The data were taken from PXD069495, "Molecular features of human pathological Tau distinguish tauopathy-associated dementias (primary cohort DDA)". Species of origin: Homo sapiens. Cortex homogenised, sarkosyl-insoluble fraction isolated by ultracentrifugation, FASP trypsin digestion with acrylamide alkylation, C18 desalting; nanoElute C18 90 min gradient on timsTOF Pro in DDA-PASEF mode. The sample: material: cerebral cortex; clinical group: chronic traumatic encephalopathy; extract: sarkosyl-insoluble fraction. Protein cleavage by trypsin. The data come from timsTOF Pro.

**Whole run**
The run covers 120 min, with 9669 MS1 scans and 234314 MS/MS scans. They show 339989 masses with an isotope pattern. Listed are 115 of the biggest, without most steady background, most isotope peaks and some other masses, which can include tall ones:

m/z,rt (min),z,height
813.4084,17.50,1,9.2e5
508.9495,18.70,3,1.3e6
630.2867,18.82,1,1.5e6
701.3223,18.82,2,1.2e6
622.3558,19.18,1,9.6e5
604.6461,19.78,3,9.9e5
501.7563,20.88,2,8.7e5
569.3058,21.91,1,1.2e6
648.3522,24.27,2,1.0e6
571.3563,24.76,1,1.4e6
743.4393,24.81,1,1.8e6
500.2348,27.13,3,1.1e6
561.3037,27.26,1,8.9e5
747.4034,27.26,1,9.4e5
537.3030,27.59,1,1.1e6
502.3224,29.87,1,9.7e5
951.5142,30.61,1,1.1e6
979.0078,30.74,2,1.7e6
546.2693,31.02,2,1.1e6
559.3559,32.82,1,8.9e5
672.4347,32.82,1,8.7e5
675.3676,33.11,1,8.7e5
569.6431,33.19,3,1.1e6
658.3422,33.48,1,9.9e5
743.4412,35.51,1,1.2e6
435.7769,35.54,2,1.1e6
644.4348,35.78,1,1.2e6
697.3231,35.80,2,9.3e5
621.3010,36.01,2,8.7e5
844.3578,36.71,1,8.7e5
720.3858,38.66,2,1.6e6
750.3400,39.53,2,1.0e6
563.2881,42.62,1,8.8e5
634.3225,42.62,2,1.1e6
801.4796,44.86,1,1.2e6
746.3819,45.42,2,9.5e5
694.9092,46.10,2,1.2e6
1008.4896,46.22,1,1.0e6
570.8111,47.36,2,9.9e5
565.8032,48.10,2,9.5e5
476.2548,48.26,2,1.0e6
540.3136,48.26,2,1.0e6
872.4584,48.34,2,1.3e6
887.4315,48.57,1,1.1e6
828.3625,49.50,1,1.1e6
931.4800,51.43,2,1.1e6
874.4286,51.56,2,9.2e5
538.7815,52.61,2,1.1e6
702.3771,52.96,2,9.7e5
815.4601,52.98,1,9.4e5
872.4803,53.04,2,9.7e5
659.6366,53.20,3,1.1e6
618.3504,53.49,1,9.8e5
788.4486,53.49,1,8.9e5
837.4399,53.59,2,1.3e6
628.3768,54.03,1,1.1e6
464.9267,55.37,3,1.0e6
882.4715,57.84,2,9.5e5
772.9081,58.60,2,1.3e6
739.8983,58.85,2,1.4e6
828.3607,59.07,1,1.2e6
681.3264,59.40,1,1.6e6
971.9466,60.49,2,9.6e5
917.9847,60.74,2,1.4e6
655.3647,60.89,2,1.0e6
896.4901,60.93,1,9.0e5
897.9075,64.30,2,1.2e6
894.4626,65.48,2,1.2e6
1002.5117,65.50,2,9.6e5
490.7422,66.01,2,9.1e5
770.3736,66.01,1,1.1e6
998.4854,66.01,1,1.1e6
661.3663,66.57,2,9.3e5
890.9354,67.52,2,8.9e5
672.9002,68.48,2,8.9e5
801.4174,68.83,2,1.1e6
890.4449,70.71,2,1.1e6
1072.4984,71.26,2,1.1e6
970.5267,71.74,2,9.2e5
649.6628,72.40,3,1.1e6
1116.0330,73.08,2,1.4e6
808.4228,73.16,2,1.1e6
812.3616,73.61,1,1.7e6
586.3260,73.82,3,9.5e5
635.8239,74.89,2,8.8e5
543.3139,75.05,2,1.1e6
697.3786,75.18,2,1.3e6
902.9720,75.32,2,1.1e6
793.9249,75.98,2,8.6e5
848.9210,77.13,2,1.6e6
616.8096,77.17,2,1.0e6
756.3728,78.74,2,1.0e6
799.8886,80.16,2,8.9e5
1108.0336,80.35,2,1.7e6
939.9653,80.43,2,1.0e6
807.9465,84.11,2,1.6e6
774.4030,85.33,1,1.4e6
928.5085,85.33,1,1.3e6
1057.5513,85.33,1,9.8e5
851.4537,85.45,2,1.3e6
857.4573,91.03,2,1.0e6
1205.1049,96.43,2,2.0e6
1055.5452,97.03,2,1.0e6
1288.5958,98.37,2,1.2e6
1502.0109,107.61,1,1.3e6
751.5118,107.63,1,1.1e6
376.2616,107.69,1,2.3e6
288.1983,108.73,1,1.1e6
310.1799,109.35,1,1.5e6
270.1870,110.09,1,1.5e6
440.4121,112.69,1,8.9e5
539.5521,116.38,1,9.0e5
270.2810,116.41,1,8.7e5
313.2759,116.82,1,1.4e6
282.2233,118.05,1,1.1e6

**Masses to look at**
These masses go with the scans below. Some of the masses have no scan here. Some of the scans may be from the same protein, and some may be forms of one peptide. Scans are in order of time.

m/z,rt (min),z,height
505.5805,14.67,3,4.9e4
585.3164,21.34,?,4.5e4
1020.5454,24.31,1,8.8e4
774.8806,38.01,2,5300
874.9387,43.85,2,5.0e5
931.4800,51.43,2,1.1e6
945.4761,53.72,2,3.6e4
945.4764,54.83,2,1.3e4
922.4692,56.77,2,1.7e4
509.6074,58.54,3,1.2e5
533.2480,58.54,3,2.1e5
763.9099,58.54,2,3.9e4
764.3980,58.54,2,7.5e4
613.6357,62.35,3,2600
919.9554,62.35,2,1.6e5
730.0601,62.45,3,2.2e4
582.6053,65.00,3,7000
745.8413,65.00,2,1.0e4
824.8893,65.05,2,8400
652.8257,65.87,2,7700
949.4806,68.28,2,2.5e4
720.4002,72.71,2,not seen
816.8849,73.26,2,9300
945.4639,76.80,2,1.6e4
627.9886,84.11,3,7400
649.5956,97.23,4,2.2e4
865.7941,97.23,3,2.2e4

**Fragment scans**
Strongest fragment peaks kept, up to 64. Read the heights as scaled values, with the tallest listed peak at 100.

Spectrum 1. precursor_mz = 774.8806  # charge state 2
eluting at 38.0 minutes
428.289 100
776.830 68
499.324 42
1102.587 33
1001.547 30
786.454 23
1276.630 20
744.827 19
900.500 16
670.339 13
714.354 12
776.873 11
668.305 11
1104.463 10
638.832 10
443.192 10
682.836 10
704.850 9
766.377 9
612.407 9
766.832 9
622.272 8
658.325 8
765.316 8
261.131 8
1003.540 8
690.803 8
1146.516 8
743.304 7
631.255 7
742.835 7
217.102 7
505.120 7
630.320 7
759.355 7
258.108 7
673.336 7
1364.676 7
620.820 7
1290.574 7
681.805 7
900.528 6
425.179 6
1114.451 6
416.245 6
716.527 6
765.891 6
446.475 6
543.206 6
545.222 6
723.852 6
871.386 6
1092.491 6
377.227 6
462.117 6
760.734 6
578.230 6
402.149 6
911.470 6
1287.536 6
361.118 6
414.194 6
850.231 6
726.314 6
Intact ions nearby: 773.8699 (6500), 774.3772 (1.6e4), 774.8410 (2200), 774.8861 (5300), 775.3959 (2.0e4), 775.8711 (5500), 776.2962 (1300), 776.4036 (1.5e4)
Putative peptide: NASC(pam)TTNC(pam)LAPLAK
Estimated probability: 99%
Lower-ranked matches: nothing close
From: Glyceraldehyde-3-phosphate dehydrogenase (GAPDH, P04406) (or a close relative)
Peak labels: 428.29: y4 | 499.32: y5 | 1102.59: y10 | 1001.55: y9 | 786.45: y7 | 1276.63: y11 | 900.50: y8 | 1104.46: b10-17 | 638.83: y11(2+) | 766.38: p-17(2+) | 612.41: y6 | 631.26: b6-18 | 630.32: y11-17(2+) | 673.34: y12-18(2+)

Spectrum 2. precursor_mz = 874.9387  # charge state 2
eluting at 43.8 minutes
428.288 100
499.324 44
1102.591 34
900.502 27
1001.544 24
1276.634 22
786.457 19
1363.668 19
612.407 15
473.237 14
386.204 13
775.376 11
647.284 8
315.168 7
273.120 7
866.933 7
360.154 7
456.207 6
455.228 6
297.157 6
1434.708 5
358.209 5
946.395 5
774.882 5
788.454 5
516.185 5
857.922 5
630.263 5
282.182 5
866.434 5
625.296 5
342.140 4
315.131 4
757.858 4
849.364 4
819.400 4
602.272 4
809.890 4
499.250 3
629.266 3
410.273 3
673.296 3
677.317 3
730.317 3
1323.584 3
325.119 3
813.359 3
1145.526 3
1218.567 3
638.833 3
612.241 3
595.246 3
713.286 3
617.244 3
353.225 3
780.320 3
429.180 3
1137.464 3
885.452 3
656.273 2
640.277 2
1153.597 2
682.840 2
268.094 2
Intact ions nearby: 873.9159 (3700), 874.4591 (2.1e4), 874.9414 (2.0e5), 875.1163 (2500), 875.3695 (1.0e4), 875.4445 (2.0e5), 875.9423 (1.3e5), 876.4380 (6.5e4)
Compared with scan 1, the neutral mass is about 200.12 Da heavier. Recurring here: that scan's y5, y6, y7, y8, y9, y10, y11 and y11(2+).
Putative peptide: ISNASC(pam)TTNC(pam)LAPLAK
Estimated probability: 99%
Lower-ranked matches: nothing close
From: Glyceraldehyde-3-phosphate dehydrogenase (GAPDH, P04406)
Peak labels: 428.29: y4 | 499.32: y5 | 1102.59: y10 | 900.50: y8 | 1001.54: y9 | 1276.63: y11 | 786.46: y7 | 1363.67: y12 | 612.41: y6 | 473.24: b5 | 386.20: b4 | 647.28: b6 | 315.17: b3 | 273.12: internal-SNA | 866.93: p-17(2+) isotope | 360.15: internal-SNAS | 456.21: b5-17 | 455.23: b5-18 | 297.16: b3-18 | 1434.71: y13 | 358.21: a4 | 946.40: b9-17 | 774.88: y14(2+) | 630.26: b6-17 | 282.18: internal-LAP | 866.43: p-17(2+) | 849.36: b8 | 809.89: y15-17(2+) | 629.27: b6-18 | 730.32: b7-18 | 638.83: y11(2+) | 1137.46: b10

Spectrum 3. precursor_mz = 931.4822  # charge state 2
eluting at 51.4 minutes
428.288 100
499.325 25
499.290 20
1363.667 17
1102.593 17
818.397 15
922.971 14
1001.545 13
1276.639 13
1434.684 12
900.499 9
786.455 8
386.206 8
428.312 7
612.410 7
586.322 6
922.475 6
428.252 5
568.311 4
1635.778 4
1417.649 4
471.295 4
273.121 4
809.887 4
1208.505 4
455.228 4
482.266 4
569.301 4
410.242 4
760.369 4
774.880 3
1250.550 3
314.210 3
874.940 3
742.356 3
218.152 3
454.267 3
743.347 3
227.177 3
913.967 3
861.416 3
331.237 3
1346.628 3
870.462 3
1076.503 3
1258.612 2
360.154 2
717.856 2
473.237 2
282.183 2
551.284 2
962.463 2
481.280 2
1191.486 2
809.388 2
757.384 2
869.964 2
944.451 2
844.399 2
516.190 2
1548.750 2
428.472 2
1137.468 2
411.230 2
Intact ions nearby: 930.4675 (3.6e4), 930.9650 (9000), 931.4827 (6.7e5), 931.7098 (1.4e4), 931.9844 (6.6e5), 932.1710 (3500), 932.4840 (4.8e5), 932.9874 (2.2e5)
Compared with scan 2, this peptide measures about 113.09 Da heavier. The peaks in common include that scan's y6, y7, y8, y9, y10, y11, y12 and y14(2+). Shifted by that mass: that scan's b3 to 428.25 (b4 here), b4 to 499.29 (b5 here), b5 to 586.32 (b6 here), b6 to 760.37 (b7 here), b8 to 962.46 (b9 here).
Putative peptide: IISNASC(pam)TTNC(pam)LAPLAK
Estimated probability: 99%
Lower-ranked matches: nothing close
From: Glyceraldehyde-3-phosphate dehydrogenase (GAPDH, P04406)
Peak labels: 428.29: y4 | 499.33: y5 | 499.29: b5 | 1363.67: y12 | 1102.59: y10 | 818.40: y15(2+) | 922.97: p-17(2+) | 1001.55: y9 | 1276.64: y11 | 1434.68: b13 | 900.50: y8 | 786.46: y7 | 386.21: internal-ISNA | 612.41: y6 | 586.32: b6 | 922.48: p-18(2+) | 428.25: b4 | 568.31: b6-18 | 1635.78: y15 | 1417.65: b13-17 | 471.30: a5 | 273.12: internal-SNA | 809.89: y15-17(2+) | 482.27: b5-17 | 569.30: b6-17 | 410.24: b4-18 | 760.37: b7 | 774.88: y14(2+) | 1250.55: b11 | 314.21: b3 | 874.94: y16(2+) | 742.36: b7-18 | 218.15: y2 | 743.35: b7-17 | 227.18: b2 | 861.42: b8 | 331.24: y3 | 1346.63: b12-17 | 1076.50: b10 | 360.15: internal-SNAS | 717.86: y13(2+) | 282.18: internal-LAP | 962.46: b9 | 481.28: b5-18 | 809.39: y15-18(2+) | 944.45: b9-18 | 844.40: b8-17 | 1548.75: y14 | 411.23: b4-17

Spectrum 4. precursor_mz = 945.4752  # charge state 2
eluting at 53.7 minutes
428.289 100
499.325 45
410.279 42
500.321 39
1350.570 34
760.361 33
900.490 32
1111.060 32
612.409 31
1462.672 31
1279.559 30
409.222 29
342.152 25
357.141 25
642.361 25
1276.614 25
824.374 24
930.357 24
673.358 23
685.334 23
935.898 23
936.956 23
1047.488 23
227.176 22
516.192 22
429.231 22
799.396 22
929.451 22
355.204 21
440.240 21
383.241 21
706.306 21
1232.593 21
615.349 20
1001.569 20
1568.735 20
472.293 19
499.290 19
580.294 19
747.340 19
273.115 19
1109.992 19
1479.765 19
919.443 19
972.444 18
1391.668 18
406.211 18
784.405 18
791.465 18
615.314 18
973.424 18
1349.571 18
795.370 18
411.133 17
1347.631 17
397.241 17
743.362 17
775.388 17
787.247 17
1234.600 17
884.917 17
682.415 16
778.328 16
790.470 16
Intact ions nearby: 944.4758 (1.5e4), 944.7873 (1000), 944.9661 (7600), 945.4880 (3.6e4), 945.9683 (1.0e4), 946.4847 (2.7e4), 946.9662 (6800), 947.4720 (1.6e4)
Putative peptide: IISNAS(fo)C(pam)TTNC(pam)LAPLAK
Estimated probability: 25%
Lower-ranked matches: IISNASC(pam)T(fo)TNC(pam)LAPLAK, 10%; IISNASC(pam)TT(fo)NC(pam)LAPLAK, 10%; something unlisted, 55%
These differ only in where the modification sits.
From: Glyceraldehyde-3-phosphate dehydrogenase (GAPDH, P04406), if the peptide is right
Peak labels under the best match: 428.29: y4 | 499.33: y5 | 410.28: y4-18 | 900.49: y8 | 612.41: y6 | 1462.67: b13 | 936.96: p-17(2+) | 227.18: b2 | 499.29: b5 | 972.44: b9-18 | 1391.67: y12 | 973.42: b9-17

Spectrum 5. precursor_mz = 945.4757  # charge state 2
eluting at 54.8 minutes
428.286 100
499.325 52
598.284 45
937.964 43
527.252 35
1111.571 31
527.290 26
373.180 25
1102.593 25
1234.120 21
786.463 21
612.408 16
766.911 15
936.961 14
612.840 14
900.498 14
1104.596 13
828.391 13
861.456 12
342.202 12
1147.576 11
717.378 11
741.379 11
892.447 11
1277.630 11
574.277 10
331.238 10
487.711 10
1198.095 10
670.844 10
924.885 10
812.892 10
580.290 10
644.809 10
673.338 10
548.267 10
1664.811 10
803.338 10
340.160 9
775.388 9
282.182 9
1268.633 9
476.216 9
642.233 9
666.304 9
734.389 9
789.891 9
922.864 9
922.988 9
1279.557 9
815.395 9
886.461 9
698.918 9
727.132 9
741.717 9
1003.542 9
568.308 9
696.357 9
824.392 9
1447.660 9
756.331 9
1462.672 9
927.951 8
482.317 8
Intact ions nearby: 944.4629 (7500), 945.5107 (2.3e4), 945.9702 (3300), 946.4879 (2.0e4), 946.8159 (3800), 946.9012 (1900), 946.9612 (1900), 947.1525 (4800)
Against scan 3, this peptide measures about 27.99 Da heavier. Recurring here: scan 3's y3, y4, y5, y6, y7, y8 and y10. Moved by the same mass: that scan's b3 to 342.20, b5 to 527.29, b13 to 1462.67.
Putative peptide: (fo)-IISNASC(pam)TTNC(pam)LAPLAK
Estimated probability: 85%
Lower-ranked matches: something unlisted, 15%
From: Glyceraldehyde-3-phosphate dehydrogenase (GAPDH, P04406)
Peak labels: 428.29: y4 | 499.33: y5 | 527.29: b5 | 1102.59: y10 | 786.46: y7 | 612.41: y6 | 936.96: p-17(2+) | 900.50: y8 | 342.20: b3 | 331.24: y3 | 673.34: y12-18(2+) | 282.18: internal-LAP | 1462.67: b13

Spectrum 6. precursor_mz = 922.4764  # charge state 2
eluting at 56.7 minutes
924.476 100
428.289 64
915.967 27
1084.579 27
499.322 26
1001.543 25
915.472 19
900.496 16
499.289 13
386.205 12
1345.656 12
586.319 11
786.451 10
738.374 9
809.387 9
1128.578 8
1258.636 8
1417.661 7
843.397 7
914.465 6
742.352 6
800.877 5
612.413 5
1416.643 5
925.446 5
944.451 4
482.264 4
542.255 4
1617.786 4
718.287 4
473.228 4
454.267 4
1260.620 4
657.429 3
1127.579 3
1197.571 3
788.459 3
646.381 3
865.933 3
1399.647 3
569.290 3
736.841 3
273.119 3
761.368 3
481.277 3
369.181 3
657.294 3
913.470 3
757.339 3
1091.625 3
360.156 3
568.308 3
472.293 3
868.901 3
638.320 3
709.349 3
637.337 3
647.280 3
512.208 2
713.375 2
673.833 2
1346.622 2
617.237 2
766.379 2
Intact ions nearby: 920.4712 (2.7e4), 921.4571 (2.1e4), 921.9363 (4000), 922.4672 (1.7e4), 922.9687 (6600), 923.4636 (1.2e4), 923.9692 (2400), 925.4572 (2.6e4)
Against scan 3, this peptide measures about 18.01 Da lighter. The peaks in common include that scan's b5, b6, y4, y5, y6, y7, y8 and y9. Shifted by that mass: scan 3's b8 to 843.40, b9 to 944.45, b13 to 1416.64, y10 to 1084.58, y11 to 1258.64.
Putative peptide: IISNASC(pam)T(-h2o)TNC(pam)LAPLAK
Estimated probability: 90%
Lower-ranked matches: nothing close
From: Glyceraldehyde-3-phosphate dehydrogenase (GAPDH, P04406)
Peak labels: 428.29: y4 | 1084.58: y10 | 499.32: y5 | 1001.54: y9 | 900.50: y8 | 499.29: b5 | 386.21: internal-ISNA | 1345.66: y12 | 586.32: b6 | 786.45: y7 | 809.39: y15(2+) | 1258.64: y11 | 843.40: b8 | 742.35: b7-18 | 800.88: y15-17(2+) | 612.41: y6 | 1416.64: b13 | 944.45: b9 | 482.26: b5-17 | 1617.79: y15 | 865.93: y16(2+) | 1399.65: b13-17 | 569.29: b6-17 | 273.12: internal-SNA | 481.28: b5-18 | 913.47: p-18(2+) | 568.31: b6-18

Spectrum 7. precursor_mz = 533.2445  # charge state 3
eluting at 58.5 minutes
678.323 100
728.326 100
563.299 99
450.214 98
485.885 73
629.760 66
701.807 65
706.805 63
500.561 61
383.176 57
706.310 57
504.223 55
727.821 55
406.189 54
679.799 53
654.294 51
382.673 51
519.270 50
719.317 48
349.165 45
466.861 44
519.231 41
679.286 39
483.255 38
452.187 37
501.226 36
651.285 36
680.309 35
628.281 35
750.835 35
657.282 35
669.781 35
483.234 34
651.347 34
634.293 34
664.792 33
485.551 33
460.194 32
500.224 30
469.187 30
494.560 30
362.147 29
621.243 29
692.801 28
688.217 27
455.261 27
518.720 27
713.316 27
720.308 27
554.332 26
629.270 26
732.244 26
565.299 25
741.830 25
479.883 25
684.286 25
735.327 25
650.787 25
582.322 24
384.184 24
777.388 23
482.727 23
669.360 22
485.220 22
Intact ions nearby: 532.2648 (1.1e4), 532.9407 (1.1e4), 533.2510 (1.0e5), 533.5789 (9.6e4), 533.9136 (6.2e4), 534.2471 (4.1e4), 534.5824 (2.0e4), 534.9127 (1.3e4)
Putative peptide: unassigned

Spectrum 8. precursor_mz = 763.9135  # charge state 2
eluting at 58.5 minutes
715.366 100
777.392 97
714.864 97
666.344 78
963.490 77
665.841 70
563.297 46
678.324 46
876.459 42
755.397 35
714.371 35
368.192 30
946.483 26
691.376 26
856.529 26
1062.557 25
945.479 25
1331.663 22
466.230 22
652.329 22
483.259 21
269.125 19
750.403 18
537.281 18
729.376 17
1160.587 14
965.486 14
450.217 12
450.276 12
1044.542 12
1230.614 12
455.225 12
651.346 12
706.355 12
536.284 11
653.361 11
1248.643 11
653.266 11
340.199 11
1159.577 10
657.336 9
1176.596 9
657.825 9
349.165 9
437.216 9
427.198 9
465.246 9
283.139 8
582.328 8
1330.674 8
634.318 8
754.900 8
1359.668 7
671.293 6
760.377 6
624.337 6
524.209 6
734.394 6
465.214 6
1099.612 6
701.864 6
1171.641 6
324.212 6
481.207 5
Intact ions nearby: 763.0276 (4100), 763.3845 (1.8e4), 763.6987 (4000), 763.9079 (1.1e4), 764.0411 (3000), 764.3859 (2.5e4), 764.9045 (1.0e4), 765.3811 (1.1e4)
Putative peptide: VPT(-h2o)ANVSVVDLTC(pam)R
Estimated probability: 90%
Lower-ranked matches: nothing close
From: Glyceraldehyde-3-phosphate dehydrogenase (GAPDH, P04406)
Peak labels: 777.39: y6 | 666.34: y12(2+) isotope | 963.49: y8 | 665.84: y12(2+) | 563.30: y4 | 678.32: y5 | 876.46: y7 | 755.40: p-17(2+) | 714.37: y13(2+) | 368.19: internal-T(-h2o)ANV | 946.48: y8-18 isotope | 1062.56: y9 | 945.48: y8-18 | 269.13: internal-T(-h2o)AN | 1160.59: y10-17 isotope | 450.22: y3 | 1044.54: y9-18 | 1230.61: y11-17 | 651.35: b7 | 1159.58: y10-17 | 657.34: y12-17(2+) | 1176.60: y10 | 349.17: y2 | 465.25: b5 | 1330.67: y12 | 634.32: b7-17 | 754.90: p-18(2+)

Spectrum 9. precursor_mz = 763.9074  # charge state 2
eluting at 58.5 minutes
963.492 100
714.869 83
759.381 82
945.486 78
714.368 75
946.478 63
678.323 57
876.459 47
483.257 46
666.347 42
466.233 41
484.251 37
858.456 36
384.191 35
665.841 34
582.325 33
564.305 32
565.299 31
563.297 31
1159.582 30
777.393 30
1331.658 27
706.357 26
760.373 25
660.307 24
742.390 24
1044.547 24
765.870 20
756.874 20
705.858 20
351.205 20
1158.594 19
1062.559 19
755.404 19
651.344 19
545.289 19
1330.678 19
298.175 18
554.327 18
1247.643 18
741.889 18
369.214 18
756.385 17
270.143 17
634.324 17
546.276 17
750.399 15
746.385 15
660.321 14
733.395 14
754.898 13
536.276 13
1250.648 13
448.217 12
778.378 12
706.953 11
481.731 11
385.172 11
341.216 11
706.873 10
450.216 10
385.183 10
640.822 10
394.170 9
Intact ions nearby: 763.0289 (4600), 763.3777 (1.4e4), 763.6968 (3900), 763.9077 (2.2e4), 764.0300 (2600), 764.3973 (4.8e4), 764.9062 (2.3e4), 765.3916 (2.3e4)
Same precursor as scan 8 and at about the same time. A modification may sit on another residue here, which would move the fragments between the two sites. Recurring here: scan 8's y3, y4, y5, y6, y7, y12, y12(2+) and y13(2+).
Putative peptide: VPTANVS(-h2o)VVDLTC(pam)R
Estimated probability: 75%
Lower-ranked matches: VPTANVSVVD(-h2o)LTC(pam)R, 10%; something unlisted, 15%
These differ only in where the modification sits.
From: Glyceraldehyde-3-phosphate dehydrogenase (GAPDH, P04406)
Peak labels under the best match: 714.87: y13(2+) isotope | 759.38: y6-18 | 945.49: y8 | 714.37: y13(2+) | 678.32: y5 | 876.46: y7 | 483.26: b5 | 666.35: y12(2+) isotope | 466.23: b5-17 | 858.46: y7-18 | 665.84: y12(2+) | 582.33: b6 | 565.30: b6-17 | 563.30: y4 | 777.39: y6 | 706.36: y13-17(2+) isotope | 760.37: y6-17 | 660.31: y5-18 | 1044.55: y9 | 705.86: y13-17(2+) | 351.21: b4-18 | 1158.59: y10 | 755.40: p-18(2+) isotope | 651.34: b7 | 545.29: y4-18 | 1330.68: y12 | 298.18: b3 | 554.33: a6 | 369.21: b4 | 270.14: internal-PTA | 634.32: b7-17 | 546.28: y4-17 | 733.40: b8-17 | 754.90: p-18(2+) | 341.22: a4 | 450.22: y3

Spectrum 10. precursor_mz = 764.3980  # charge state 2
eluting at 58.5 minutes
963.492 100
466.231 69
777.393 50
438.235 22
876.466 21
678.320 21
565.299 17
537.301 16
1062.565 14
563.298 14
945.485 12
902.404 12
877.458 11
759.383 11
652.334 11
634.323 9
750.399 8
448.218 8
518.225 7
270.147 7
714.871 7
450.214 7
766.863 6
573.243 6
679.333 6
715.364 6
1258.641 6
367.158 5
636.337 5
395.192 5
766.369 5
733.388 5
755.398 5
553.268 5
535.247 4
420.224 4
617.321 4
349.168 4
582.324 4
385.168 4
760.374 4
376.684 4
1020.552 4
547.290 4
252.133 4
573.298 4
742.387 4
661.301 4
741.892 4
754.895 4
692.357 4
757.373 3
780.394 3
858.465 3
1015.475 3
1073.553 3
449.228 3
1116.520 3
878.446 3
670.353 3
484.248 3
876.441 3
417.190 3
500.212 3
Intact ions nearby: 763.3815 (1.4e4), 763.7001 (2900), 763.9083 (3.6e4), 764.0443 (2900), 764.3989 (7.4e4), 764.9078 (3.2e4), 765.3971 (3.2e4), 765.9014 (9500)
Compared with scan 8, the neutral mass is about 0.97 Da heavier. The peaks in common include that scan's y2, y3, y4, y5, y6, y7, y8 and y9. Moved by the same mass, divided by the ion's charge: that scan's y13(2+) to 714.87.
Putative peptide: VPTAN(-nh3)VSVVDLTC(pam)R
Estimated probability: 70%
Lower-ranked matches: something unlisted, 30%
From: Glyceraldehyde-3-phosphate dehydrogenase (GAPDH, P04406), if the peptide is right
Peak labels: 963.49: y8 | 466.23: b5 | 777.39: y6 | 438.24: a5 | 876.47: y7 | 678.32: y5 | 565.30: b6 | 537.30: a6 | 1062.57: y9 | 563.30: y4 | 945.49: y8-18 | 759.38: y6-18 | 652.33: b7 | 634.32: b7-18 | 448.22: b5-18 | 270.15: internal-PTA | 714.87: y13(2+) | 450.21: y3 | 733.39: b8-18 | 755.40: p-18(2+) | 349.17: y2 | 760.37: y6-17 | 547.29: b6-18 | 252.13: internal-PTA-18 | 661.30: y5-17 | 858.47: y7-18

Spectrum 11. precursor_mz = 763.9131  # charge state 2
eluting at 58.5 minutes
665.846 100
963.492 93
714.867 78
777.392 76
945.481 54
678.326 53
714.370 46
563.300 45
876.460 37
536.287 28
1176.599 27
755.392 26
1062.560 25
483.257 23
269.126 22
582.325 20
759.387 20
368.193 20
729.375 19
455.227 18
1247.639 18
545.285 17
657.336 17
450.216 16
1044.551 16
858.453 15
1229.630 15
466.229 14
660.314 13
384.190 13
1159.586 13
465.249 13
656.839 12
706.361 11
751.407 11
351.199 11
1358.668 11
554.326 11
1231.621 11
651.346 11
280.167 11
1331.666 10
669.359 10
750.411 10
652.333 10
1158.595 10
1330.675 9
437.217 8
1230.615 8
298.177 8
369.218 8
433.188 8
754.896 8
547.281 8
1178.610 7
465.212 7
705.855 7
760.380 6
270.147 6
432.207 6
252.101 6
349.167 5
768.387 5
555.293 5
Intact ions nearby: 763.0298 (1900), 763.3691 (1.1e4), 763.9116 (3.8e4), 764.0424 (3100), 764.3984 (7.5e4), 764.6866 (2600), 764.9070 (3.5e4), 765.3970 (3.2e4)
Putative peptide: VPTANVS(-h2o)VVDLTC(pam)R
Estimated probability: 35%
Lower-ranked matches: VPTANVSVVD(-h2o)LTC(pam)R, 30%; something unlisted, 35%
These differ only in where the modification sits.
From: Glyceraldehyde-3-phosphate dehydrogenase (GAPDH, P04406), if the peptide is right
Peak labels under the best match: 665.85: y12(2+) | 714.87: y13(2+) isotope | 777.39: y6 | 945.48: y8 | 678.33: y5 | 714.37: y13(2+) | 563.30: y4 | 876.46: y7 | 755.39: p-17(2+) | 483.26: b5 | 582.33: b6 | 759.39: y6-18 | 545.29: y4-18 | 657.34: y12-17(2+) | 450.22: y3 | 1044.55: y9 | 858.45: y7-18 | 1229.63: y11 | 466.23: b5-17 | 660.31: y5-18 | 384.19: internal-PTAN | 465.25: b5-18 | 656.84: y12-18(2+) | 706.36: y13-17(2+) isotope | 351.20: b4-18 | 554.33: a6 | 651.35: b7 | 280.17: b3-18 | 750.41: b8 | 1158.60: y10 | 1330.68: y12 | 298.18: b3 | 369.22: b4 | 433.19: y3-17 | 754.90: p-18(2+) | 705.86: y13-17(2+) | 270.15: internal-PTA | 432.21: y3-18 | 349.17: y2

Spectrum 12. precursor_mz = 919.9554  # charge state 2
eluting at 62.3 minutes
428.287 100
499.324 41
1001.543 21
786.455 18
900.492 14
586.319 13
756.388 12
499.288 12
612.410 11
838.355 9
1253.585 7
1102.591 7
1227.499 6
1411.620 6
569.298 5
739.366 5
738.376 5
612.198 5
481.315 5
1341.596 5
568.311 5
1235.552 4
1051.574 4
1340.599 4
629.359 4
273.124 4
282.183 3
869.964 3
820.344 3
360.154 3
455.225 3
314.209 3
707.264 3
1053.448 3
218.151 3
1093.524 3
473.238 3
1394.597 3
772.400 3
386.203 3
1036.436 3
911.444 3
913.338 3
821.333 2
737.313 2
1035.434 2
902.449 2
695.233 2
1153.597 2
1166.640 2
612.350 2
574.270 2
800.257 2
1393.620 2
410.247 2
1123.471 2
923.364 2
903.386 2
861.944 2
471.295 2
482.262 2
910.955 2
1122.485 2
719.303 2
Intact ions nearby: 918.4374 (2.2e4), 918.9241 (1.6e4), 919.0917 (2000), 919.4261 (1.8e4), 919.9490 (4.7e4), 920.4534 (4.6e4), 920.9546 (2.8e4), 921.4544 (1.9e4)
Relative to scan 3, this peptide measures about 23.05 Da lighter. Recurring here: scan 3's y2, y4, y5, y6, y7, y8, y9 and y10. Moved by the same mass: that scan's b7 to 737.31, b8 to 838.36, b10 to 1053.45, b11 to 1227.50, b13 to 1411.62.
Putative peptide: IISNASC(triox)TTNC(pam)LAPLAK
Estimated probability: 90%
Lower-ranked matches: nothing close
From: Glyceraldehyde-3-phosphate dehydrogenase (GAPDH, P04406)
Peak labels: 428.29: y4 | 499.32: y5 | 1001.54: y9 | 786.46: y7 | 900.49: y8 | 586.32: b6 | 499.29: b5 | 612.41: y6 | 838.36: b8 | 1253.59: y11 | 1102.59: y10 | 1227.50: b11 | 1411.62: b13 | 569.30: b6-17 | 1341.60: b12 isotope | 568.31: b6-18 | 1340.60: b12 | 282.18: internal-LAP | 820.34: b8-18 | 360.15: internal-SNAS | 314.21: b3 | 1053.45: b10 | 218.15: y2 | 1394.60: b13-17 | 386.20: internal-ISNA | 1036.44: b10-17 | 911.44: p-17(2+) | 821.33: b8-17 | 737.31: b7 | 1035.43: b10-18 | 1393.62: b13-18 | 471.30: a5 | 482.26: b5-17 | 910.96: p-18(2+) | 719.30: b7-18

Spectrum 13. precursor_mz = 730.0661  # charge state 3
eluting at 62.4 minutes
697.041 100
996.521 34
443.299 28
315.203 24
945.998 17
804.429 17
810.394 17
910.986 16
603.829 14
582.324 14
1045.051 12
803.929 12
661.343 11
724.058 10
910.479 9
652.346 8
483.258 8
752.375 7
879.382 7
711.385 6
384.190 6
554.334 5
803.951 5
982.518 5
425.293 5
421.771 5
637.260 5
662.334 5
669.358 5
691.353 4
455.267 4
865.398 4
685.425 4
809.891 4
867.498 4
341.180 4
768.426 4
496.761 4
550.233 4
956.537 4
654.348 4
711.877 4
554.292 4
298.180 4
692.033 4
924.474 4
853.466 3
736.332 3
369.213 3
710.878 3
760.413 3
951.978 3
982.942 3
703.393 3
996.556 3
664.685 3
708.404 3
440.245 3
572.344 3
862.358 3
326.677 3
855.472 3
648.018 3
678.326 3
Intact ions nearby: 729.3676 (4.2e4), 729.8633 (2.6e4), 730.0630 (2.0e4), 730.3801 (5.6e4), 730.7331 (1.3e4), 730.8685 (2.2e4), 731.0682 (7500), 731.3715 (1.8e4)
Putative peptide: VPTANVSVVDLTC(triox)RLEKPAK
Estimated probability: 85%
Lower-ranked matches: something unlisted, 15%
From: Glyceraldehyde-3-phosphate dehydrogenase (GAPDH, P04406)
Peak labels: 697.04: y19(3+) | 996.52: y18(2+) | 443.30: y4 | 315.20: y3 | 946.00: y17(2+) | 804.43: y14(2+) isotope | 910.99: y16(2+) isotope | 603.83: y10(2+) | 582.32: b6 | 1045.05: y19(2+) | 803.93: y14(2+) | 661.34: y11(2+) | 724.06: p-18(3+) | 910.48: y16(2+) | 652.35: y11-18(2+) | 483.26: b5 | 752.38: b14(2+) | 384.19: internal-PTAN | 554.33: y5-18 | 982.52: b10 | 669.36: b7 | 685.43: y6 | 867.50: b9 | 768.43: b8 | 496.76: y8(2+) | 550.23: internal-C(triox)RLE | 298.18: b3 | 853.47: y15(2+) | 369.21: b4 | 710.88: y12(2+) | 760.41: y13(2+) | 664.69: y18(3+) | 572.34: y5

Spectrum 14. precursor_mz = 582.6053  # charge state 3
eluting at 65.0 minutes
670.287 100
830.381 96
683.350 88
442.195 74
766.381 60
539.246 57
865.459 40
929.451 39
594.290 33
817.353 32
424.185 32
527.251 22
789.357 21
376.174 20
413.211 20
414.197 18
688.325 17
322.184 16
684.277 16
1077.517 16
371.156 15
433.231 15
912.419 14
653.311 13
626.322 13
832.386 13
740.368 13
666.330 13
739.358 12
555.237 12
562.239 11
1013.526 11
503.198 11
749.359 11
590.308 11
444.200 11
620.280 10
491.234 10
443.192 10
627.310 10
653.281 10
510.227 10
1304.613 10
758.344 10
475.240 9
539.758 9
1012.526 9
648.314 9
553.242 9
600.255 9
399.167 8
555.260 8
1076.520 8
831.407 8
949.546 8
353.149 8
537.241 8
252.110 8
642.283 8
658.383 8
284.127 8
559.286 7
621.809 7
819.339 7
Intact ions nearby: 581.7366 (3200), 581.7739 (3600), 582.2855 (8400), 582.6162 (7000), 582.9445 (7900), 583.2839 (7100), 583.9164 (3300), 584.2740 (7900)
Putative peptide: PSADAPMFVM(ox)GVNHEK
Estimated probability: 98%
Lower-ranked matches: nothing close
From: Glyceraldehyde-3-phosphate dehydrogenase (GAPDH, P04406)
Peak labels: 670.29: b7 | 830.38: y7 | 683.35: y6 | 442.20: b5 | 766.38: y7-64 | 539.25: b6 | 929.45: y8 | 817.35: b8 | 424.19: b5-18 | 527.25: y4 | 789.36: a8 | 413.21: y3 | 414.20: a5 | 688.33: y12(2+) | 371.16: b4 | 912.42: y8-17 | 626.32: y5 | 1013.53: y9-64 isotope | 510.23: y4-17 | 1304.61: y11 | 475.24: internal-PMFV | 1012.53: y9-64 | 1076.52: y9 | 353.15: b4-18 | 252.11: internal-NH

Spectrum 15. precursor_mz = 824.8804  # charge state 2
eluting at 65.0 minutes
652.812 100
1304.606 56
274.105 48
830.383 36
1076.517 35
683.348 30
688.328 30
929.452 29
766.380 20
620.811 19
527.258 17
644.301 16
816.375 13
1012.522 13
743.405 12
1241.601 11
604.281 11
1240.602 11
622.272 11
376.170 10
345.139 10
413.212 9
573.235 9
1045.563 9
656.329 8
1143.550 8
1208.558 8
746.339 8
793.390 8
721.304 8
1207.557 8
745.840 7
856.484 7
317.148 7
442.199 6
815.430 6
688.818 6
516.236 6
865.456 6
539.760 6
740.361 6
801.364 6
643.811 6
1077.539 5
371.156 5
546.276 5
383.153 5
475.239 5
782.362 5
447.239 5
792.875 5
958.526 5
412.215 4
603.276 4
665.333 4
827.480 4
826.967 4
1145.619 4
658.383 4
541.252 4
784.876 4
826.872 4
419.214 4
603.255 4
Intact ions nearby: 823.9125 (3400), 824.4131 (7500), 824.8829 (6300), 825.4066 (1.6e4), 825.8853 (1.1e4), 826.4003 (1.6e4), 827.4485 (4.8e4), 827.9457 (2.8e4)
Against scan 14, this peptide measures about 97.05 Da lighter. The peaks in common include scan 14's y3, y4, y6, y7, y8, y9, y11 and y12(2+). Moved by the same mass: scan 14's b4 to 274.11 (b3 here), b5 to 345.14 (b4 here), b6 to 442.20 (b5 here), b7 to 573.24 (b6 here).
Putative peptide: SADAPMFVM(ox)GVNHEK
Estimated probability: 99%
Lower-ranked matches: nothing close
From: Glyceraldehyde-3-phosphate dehydrogenase (GAPDH, P04406)
Peak labels: 652.81: y11(2+) | 1304.61: y11 | 274.11: b3 | 830.38: y7 | 1076.52: y9 | 683.35: y6 | 688.33: y12(2+) | 929.45: y8 | 766.38: y7-64 | 620.81: y11-64(2+) | 527.26: y4 | 644.30: y11-17(2+) | 816.38: p-17(2+) | 1012.52: y9-64 | 604.28: y10(2+) | 622.27: internal-PMFVM(ox) | 376.17: internal-PMF | 345.14: b4 | 413.21: y3 | 573.24: b6 | 656.33: y12-64(2+) | 1208.56: y10 isotope | 746.34: y13(2+) isotope | 1207.56: y10 | 745.84: y13(2+) | 317.15: a4 | 442.20: b5 | 865.46: y8-64 | 801.36: b8-18 | 643.81: y11-18(2+) | 475.24: internal-PMFV | 792.88: p-64(2+) | 665.33: y6-18

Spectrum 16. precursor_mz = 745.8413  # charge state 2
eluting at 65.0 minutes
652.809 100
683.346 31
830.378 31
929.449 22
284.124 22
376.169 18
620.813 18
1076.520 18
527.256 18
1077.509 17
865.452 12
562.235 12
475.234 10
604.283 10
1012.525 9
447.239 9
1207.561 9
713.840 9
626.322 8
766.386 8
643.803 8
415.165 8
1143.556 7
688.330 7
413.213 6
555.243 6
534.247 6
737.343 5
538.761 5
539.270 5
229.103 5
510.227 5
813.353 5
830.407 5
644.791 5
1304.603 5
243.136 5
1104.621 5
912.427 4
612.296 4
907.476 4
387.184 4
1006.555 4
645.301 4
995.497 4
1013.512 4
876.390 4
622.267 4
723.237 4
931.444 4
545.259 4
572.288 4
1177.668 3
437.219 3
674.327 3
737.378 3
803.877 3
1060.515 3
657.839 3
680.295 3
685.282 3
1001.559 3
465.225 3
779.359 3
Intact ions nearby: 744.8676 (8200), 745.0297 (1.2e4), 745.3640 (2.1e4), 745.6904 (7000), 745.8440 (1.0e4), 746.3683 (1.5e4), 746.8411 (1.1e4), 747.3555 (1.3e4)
Relative to scan 15, this peptide measures about 158.08 Da lighter. The peaks in common include scan 15's y7, y8, y9, y10, y10(2+), y11, y11(2+) and y12(2+). Shifted by that mass: that scan's b5 to 284.12 (b3 here), b6 to 415.17 (b4 here).
Putative peptide: DAPMFVM(ox)GVNHEK
Estimated probability: 99%
Lower-ranked matches: nothing close
From: Glyceraldehyde-3-phosphate dehydrogenase (GAPDH, P04406)
Peak labels: 652.81: y11(2+) | 683.35: y6 | 830.38: y7 | 929.45: y8 | 284.12: b3 | 376.17: internal-PMF | 620.81: y11-64(2+) | 1076.52: y9 | 527.26: y4 | 865.45: y8-64 | 562.24: b5 | 475.23: internal-PMFV | 604.28: y10(2+) | 1012.53: y9-64 | 1207.56: y10 | 713.84: p-64(2+) | 626.32: y5 | 766.39: y7-64 | 643.80: y11-18(2+) | 415.17: b4 | 1143.56: y10-64 | 688.33: y12(2+) | 413.21: y3 | 538.76: y9(2+) | 510.23: y4-17 | 813.35: y7-17 | 1304.60: y11 | 912.43: y8-17 | 622.27: internal-PMFVM(ox) | 465.23: y8(2+)

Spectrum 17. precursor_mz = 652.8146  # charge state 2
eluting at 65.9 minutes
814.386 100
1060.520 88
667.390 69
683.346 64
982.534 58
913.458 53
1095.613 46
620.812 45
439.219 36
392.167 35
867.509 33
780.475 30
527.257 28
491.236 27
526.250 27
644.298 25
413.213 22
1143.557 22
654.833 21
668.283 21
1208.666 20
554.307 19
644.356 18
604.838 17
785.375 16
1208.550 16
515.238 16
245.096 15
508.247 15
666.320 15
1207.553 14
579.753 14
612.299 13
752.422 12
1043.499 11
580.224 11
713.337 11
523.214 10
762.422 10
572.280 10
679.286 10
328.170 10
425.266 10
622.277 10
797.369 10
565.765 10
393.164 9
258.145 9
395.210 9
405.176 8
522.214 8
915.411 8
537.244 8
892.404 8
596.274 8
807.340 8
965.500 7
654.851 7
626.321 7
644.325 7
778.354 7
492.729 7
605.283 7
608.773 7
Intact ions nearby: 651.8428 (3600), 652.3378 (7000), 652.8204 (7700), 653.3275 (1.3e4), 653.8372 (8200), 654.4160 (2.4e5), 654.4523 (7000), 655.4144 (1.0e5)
Against scan 16, the neutral mass is about 186.05 Da lighter. The peaks in common include scan 16's y3, y4, y5, y6 and y10.
Putative peptide: PM(ox)FVMGVNHEK
Estimated probability: 95%
Lower-ranked matches: nothing close
From: Glyceraldehyde-3-phosphate dehydrogenase (GAPDH, P04406)
Peak labels: 814.39: y7 | 1060.52: y9 | 683.35: y6 | 913.46: y8 | 620.81: p-64(2+) | 392.17: b3 | 527.26: y4 | 491.24: b4 | 644.30: p-17(2+) | 413.21: y3 | 1143.56: y10-64 | 1208.55: y10 isotope | 515.24: b9(2+) | 245.10: b2 | 666.32: y6-17 | 1207.55: y10 | 579.75: b10(2+) | 1043.50: y9-17 | 679.29: b6 | 622.28: b5 | 797.37: y7-17 | 258.15: y2-18 | 395.21: y3-18 | 892.40: b8 | 626.32: y5 | 778.35: b7

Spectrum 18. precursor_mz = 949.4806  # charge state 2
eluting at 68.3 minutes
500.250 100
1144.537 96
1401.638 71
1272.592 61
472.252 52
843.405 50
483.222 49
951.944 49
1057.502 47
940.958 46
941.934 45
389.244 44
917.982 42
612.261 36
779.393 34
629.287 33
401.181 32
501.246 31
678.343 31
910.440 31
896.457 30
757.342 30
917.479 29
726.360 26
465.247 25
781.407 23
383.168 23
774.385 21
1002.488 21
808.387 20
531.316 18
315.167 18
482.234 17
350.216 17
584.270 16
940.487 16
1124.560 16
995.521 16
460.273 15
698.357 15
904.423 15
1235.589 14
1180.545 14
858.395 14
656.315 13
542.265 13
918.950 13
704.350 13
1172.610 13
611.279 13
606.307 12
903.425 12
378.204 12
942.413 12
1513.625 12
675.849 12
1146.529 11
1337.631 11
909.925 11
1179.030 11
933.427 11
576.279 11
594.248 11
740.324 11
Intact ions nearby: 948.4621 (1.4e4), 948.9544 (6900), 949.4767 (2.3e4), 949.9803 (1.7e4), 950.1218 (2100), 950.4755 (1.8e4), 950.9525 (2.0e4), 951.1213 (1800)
Putative peptide: VIHDNFGIVEGLM(ox)TTVH
Estimated probability: 90%
Lower-ranked matches: nothing close
From: Glyceraldehyde-3-phosphate dehydrogenase (GAPDH, P04406)
Peak labels: 843.41: y15(2+) | 940.96: p-17(2+) | 917.98: p-64(2+) isotope | 896.46: b8 | 917.48: p-64(2+) | 726.36: b6 | 465.25: b4 | 774.39: y7 | 1002.49: y9 | 350.22: b3 | 940.49: p-18(2+) | 1124.56: b10 | 995.52: b9 | 1172.61: y11 | 903.43: y8

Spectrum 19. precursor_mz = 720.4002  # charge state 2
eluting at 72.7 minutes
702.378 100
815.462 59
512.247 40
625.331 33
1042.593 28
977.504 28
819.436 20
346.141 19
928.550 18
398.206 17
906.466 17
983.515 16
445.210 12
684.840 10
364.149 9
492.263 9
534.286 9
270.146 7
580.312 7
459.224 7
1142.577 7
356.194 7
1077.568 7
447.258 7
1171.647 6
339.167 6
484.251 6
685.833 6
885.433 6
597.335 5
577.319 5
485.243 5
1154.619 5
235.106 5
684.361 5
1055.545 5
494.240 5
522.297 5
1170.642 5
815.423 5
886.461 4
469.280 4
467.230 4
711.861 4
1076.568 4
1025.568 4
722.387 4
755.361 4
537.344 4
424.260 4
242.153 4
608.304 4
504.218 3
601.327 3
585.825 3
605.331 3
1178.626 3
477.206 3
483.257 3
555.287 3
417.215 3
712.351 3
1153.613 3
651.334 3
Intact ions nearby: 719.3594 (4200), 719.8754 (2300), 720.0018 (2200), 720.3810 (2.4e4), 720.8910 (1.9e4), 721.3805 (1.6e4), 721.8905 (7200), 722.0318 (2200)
Putative peptide: (fo)-GALQNIIPASTGAAK
Estimated probability: 90%
Lower-ranked matches: nothing close
From: Glyceraldehyde-3-phosphate dehydrogenase (GAPDH, P04406)
Peak labels: 702.38: y8 | 815.46: y9 | 512.25: b5 | 625.33: b6 | 1042.59: y11 | 928.55: y10 | 398.21: b4 | 534.29: y6 | 270.15: b3 | 356.19: internal-LQN | 1077.57: b11-17 | 447.26: y5 | 1171.65: y12 isotope | 484.25: a5 | 597.34: a6 | 577.32: y12-17(2+) | 684.36: y8-18 | 494.24: b5-18 | 1170.64: y12 | 469.28: internal-LQNI | 1076.57: b11-18 | 1025.57: y11-17 | 242.15: a3 | 608.30: b6-17 | 585.83: y12(2+) | 605.33: y7 | 1153.61: y12-17

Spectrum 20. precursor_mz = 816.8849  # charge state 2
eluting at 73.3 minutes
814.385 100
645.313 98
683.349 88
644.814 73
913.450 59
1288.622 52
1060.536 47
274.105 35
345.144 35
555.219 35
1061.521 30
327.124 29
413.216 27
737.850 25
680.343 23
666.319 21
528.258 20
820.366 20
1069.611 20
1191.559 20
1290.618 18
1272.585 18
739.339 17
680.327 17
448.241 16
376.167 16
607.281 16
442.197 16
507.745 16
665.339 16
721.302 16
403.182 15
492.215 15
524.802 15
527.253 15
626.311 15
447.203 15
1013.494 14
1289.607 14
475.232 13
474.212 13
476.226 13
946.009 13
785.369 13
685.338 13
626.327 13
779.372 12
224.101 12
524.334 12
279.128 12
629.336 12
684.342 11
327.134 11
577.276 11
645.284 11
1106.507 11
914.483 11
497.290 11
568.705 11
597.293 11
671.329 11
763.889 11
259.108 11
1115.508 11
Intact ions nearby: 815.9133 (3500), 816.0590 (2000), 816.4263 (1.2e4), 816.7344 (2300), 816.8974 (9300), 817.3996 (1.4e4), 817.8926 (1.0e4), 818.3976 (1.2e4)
Against scan 15, this peptide measures about 15.99 Da lighter. The peaks in common include that scan's b3, b4, b5, y3, y4 and y6. Moved by the same mass: scan 15's y7 to 814.39, y8 to 913.45, y9 to 1060.54, y10 to 1191.56, y11 to 1288.62.
Putative peptide: SADAPMFVMGVNHEK
Estimated probability: 99%
Lower-ranked matches: nothing close
From: Glyceraldehyde-3-phosphate dehydrogenase (GAPDH, P04406)
Peak labels: 814.39: y7 | 645.31: y11(2+) isotope | 683.35: y6 | 644.81: y11(2+) | 913.45: y8 | 1288.62: y11 | 1060.54: y9 | 274.11: b3 | 345.14: b4 | 555.22: b6-18 | 413.22: y3 | 737.85: y13(2+) | 666.32: y6-17 | 1191.56: y10 | 680.33: y12(2+) | 442.20: b5 | 665.34: y6-18 | 527.25: y4 | 626.33: y5 | 327.13: b4-18 | 1106.51: b11 | 671.33: y12-18(2+)

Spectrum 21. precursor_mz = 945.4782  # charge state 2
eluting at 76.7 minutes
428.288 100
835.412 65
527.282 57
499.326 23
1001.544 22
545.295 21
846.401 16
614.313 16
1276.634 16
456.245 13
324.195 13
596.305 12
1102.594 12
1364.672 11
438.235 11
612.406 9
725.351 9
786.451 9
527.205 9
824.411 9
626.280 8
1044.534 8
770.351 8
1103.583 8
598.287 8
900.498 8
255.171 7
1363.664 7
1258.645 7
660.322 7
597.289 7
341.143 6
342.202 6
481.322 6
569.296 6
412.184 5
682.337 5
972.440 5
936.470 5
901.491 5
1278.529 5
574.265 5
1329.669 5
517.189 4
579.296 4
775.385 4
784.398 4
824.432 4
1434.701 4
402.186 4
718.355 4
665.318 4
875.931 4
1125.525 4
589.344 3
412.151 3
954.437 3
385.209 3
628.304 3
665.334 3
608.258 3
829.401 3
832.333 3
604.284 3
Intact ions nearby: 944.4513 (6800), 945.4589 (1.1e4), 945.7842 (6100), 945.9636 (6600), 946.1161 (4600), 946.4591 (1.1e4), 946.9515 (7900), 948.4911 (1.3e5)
The same precursor as scan 5, but 22 min later. Recurring here: that scan's b3, b5, y4, y5, y6, y7, y8 and y10.
Putative peptide: (fo)-IISNASC(pam)TTNC(pam)LAPLAK
Estimated probability: 90%
Lower-ranked matches: nothing close
From: Glyceraldehyde-3-phosphate dehydrogenase (GAPDH, P04406)
Peak labels: 428.29: y4 | 527.28: b5 | 499.33: y5 | 1001.54: y9 | 614.31: b6 | 1276.63: y11 | 456.25: b4 | 324.20: b3-18 | 596.31: b6-18 | 1102.59: y10 | 1364.67: y12 isotope | 438.24: b4-18 | 612.41: y6 | 786.45: y7 | 770.35: b7-18 | 900.50: y8 | 255.17: b2 | 1363.66: y12 | 1258.65: y11-18 | 597.29: b6-17 | 342.20: b3 | 682.34: y12(2+) | 972.44: b9-18 | 936.47: p-18(2+) | 1278.53: b11 | 1434.70: y13

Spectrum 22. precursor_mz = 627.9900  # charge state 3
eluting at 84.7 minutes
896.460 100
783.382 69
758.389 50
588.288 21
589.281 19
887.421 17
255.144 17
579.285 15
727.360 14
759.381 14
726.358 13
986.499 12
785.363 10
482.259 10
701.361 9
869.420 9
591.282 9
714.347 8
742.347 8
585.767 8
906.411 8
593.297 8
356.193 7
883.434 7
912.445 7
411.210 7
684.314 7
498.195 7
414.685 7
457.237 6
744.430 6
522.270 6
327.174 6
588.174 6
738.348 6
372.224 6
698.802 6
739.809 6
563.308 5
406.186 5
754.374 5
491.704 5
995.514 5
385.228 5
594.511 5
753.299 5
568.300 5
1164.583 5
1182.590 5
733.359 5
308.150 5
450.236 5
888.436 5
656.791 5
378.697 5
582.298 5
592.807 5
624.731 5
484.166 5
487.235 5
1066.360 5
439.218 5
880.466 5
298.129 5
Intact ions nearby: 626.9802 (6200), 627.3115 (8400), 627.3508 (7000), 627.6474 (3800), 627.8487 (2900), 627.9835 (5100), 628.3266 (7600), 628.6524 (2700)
Relative to scan 18, the neutral mass is about 16.00 Da lighter. Recurring here: that scan's b6, b8 and b9. Shifted by that mass: scan 18's y7 to 758.39, y8 to 887.42, y9 to 986.50.
Putative peptide: VIHDNFGIVEGLMTTVH
Estimated probability: 99%
Lower-ranked matches: nothing close
From: Glyceraldehyde-3-phosphate dehydrogenase (GAPDH, P04406)
Peak labels: 896.46: b8 | 783.38: b7 | 758.39: y7 | 588.29: y5 | 887.42: y8 | 255.14: y2 | 579.29: b5 | 726.36: b6 | 986.50: y9 | 701.36: y6 | 869.42: y8-18 | 356.19: y3 | 883.43: y16-17(2+) | 457.24: y4 | 995.51: b9 | 1164.58: b11-17 | 582.30: b11-18(2+)

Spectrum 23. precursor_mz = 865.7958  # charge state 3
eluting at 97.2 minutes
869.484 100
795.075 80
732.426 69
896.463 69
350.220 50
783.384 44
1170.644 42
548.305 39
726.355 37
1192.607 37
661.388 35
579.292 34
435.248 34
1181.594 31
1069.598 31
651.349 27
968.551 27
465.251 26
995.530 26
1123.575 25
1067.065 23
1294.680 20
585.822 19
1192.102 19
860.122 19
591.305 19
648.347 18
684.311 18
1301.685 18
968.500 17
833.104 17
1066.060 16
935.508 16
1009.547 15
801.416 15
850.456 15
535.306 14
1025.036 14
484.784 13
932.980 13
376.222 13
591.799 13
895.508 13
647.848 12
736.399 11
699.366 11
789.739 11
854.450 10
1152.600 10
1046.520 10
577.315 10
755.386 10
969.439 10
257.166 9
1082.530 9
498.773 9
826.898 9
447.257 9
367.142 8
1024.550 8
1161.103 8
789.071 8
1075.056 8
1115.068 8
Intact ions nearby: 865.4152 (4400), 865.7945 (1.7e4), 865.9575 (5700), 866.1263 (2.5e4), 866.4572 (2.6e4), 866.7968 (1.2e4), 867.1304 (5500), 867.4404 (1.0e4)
Relative to scan 22, the neutral mass is about 713.42 Da heavier. The peaks in common include scan 22's b5, b6, b7, b8 and b9. Moved by the same mass: scan 22's y2 to 968.55 (y9 here), y3 to 1069.60 (y10 here), y4 to 1170.64 (y11 here), y5 to 1301.69 (y12 here).
Putative peptide: VIHDNFGIVEGLMTTVHAITATQK
Estimated probability: 99%
Lower-ranked matches: nothing close
From: Glyceraldehyde-3-phosphate dehydrogenase (GAPDH, P04406)
Peak labels: 869.48: y8 | 795.08: y22(3+) | 732.43: y7 | 896.46: b8 | 350.22: b3 | 783.38: b7 | 1170.64: y11 | 548.31: y5 | 726.36: b6 | 1192.61: y22(2+) isotope | 661.39: y6 | 579.29: b5 | 435.25: y8(2+) | 1181.59: b11 | 1069.60: y10 | 651.35: y12(2+) | 968.55: y9 | 465.25: b4 | 995.53: b9 | 1123.58: y21(2+) | 1294.68: b12 | 585.82: y11(2+) | 1192.10: y22(2+) | 860.12: p-17(3+) | 591.31: b11(2+) | 1301.69: y12 | 1066.06: y20(2+) | 935.51: y18(2+) | 850.46: y16(2+) | 535.31: y10(2+) | 484.78: y9(2+) | 376.22: y3 | 647.85: b12(2+) | 736.40: y14(2+) | 699.37: y13-17(2+) | 1152.60: b22-17(2+) | 577.32: y11-17(2+) | 755.39: b14-17(2+) | 447.26: y4 | 1024.55: b19(2+) | 1161.10: b22(2+) | 1075.06: b20(2+) | 1115.07: y21-17(2+)

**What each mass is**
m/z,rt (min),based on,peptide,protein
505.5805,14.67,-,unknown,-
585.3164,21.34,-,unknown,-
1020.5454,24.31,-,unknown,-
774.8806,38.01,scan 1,NASC(pam)TTNC(pam)LAPLAK,GAPDH (or a close relative)
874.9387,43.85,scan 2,ISNASC(pam)TTNC(pam)LAPLAK,GAPDH
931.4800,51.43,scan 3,IISNASC(pam)TTNC(pam)LAPLAK,GAPDH
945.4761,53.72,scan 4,IISNAS(fo)C(pam)TTNC(pam)LAPLAK (only a guess),"GAPDH, if the peptide is right"
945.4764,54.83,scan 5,(fo)-IISNASC(pam)TTNC(pam)LAPLAK,GAPDH
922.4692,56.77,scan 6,IISNASC(pam)T(-h2o)TNC(pam)LAPLAK,GAPDH
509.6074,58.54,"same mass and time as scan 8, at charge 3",VPT(-h2o)ANVSVVDLTC(pam)R,GAPDH
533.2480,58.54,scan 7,unknown,-
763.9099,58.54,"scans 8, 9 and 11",VPT(-h2o)ANVSVVDLTC(pam)R,GAPDH
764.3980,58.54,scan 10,VPTAN(-nh3)VSVVDLTC(pam)R (uncertain),"GAPDH, if the peptide is right"
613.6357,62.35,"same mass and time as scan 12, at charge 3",IISNASC(triox)TTNC(pam)LAPLAK,GAPDH
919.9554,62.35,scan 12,IISNASC(triox)TTNC(pam)LAPLAK,GAPDH
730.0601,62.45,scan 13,VPTANVSVVDLTC(triox)RLEKPAK,GAPDH
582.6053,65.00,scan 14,PSADAPMFVM(ox)GVNHEK,GAPDH
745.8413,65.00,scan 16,DAPMFVM(ox)GVNHEK,GAPDH
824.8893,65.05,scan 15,SADAPMFVM(ox)GVNHEK,GAPDH
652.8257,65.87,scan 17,PM(ox)FVMGVNHEK,GAPDH
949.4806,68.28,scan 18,VIHDNFGIVEGLM(ox)TTVH,GAPDH
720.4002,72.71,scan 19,(fo)-GALQNIIPASTGAAK,GAPDH
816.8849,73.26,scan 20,SADAPMFVMGVNHEK,GAPDH
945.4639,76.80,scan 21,(fo)-IISNASC(pam)TTNC(pam)LAPLAK,GAPDH
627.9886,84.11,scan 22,VIHDNFGIVEGLMTTVH,GAPDH
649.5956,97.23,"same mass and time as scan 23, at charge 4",VIHDNFGIVEGLMTTVHAITATQK,GAPDH
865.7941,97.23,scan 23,VIHDNFGIVEGLMTTVHAITATQK,GAPDH

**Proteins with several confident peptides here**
- Scans 1, 2, 3, 5, 6, 8, 9, 12, 13, 14, 15, 16, 17, 18, 19, 20, 21, 22 and 23: 12 peptides of Glyceraldehyde-3-phosphate dehydrogenase (GAPDH, P04406). These scans cover residues 124-139, 146-186, 201-215 and 235-254 of its 335 residues. 1 of the peptides could also come from a close relative. Scans 4, 10 and 11 may belong here too.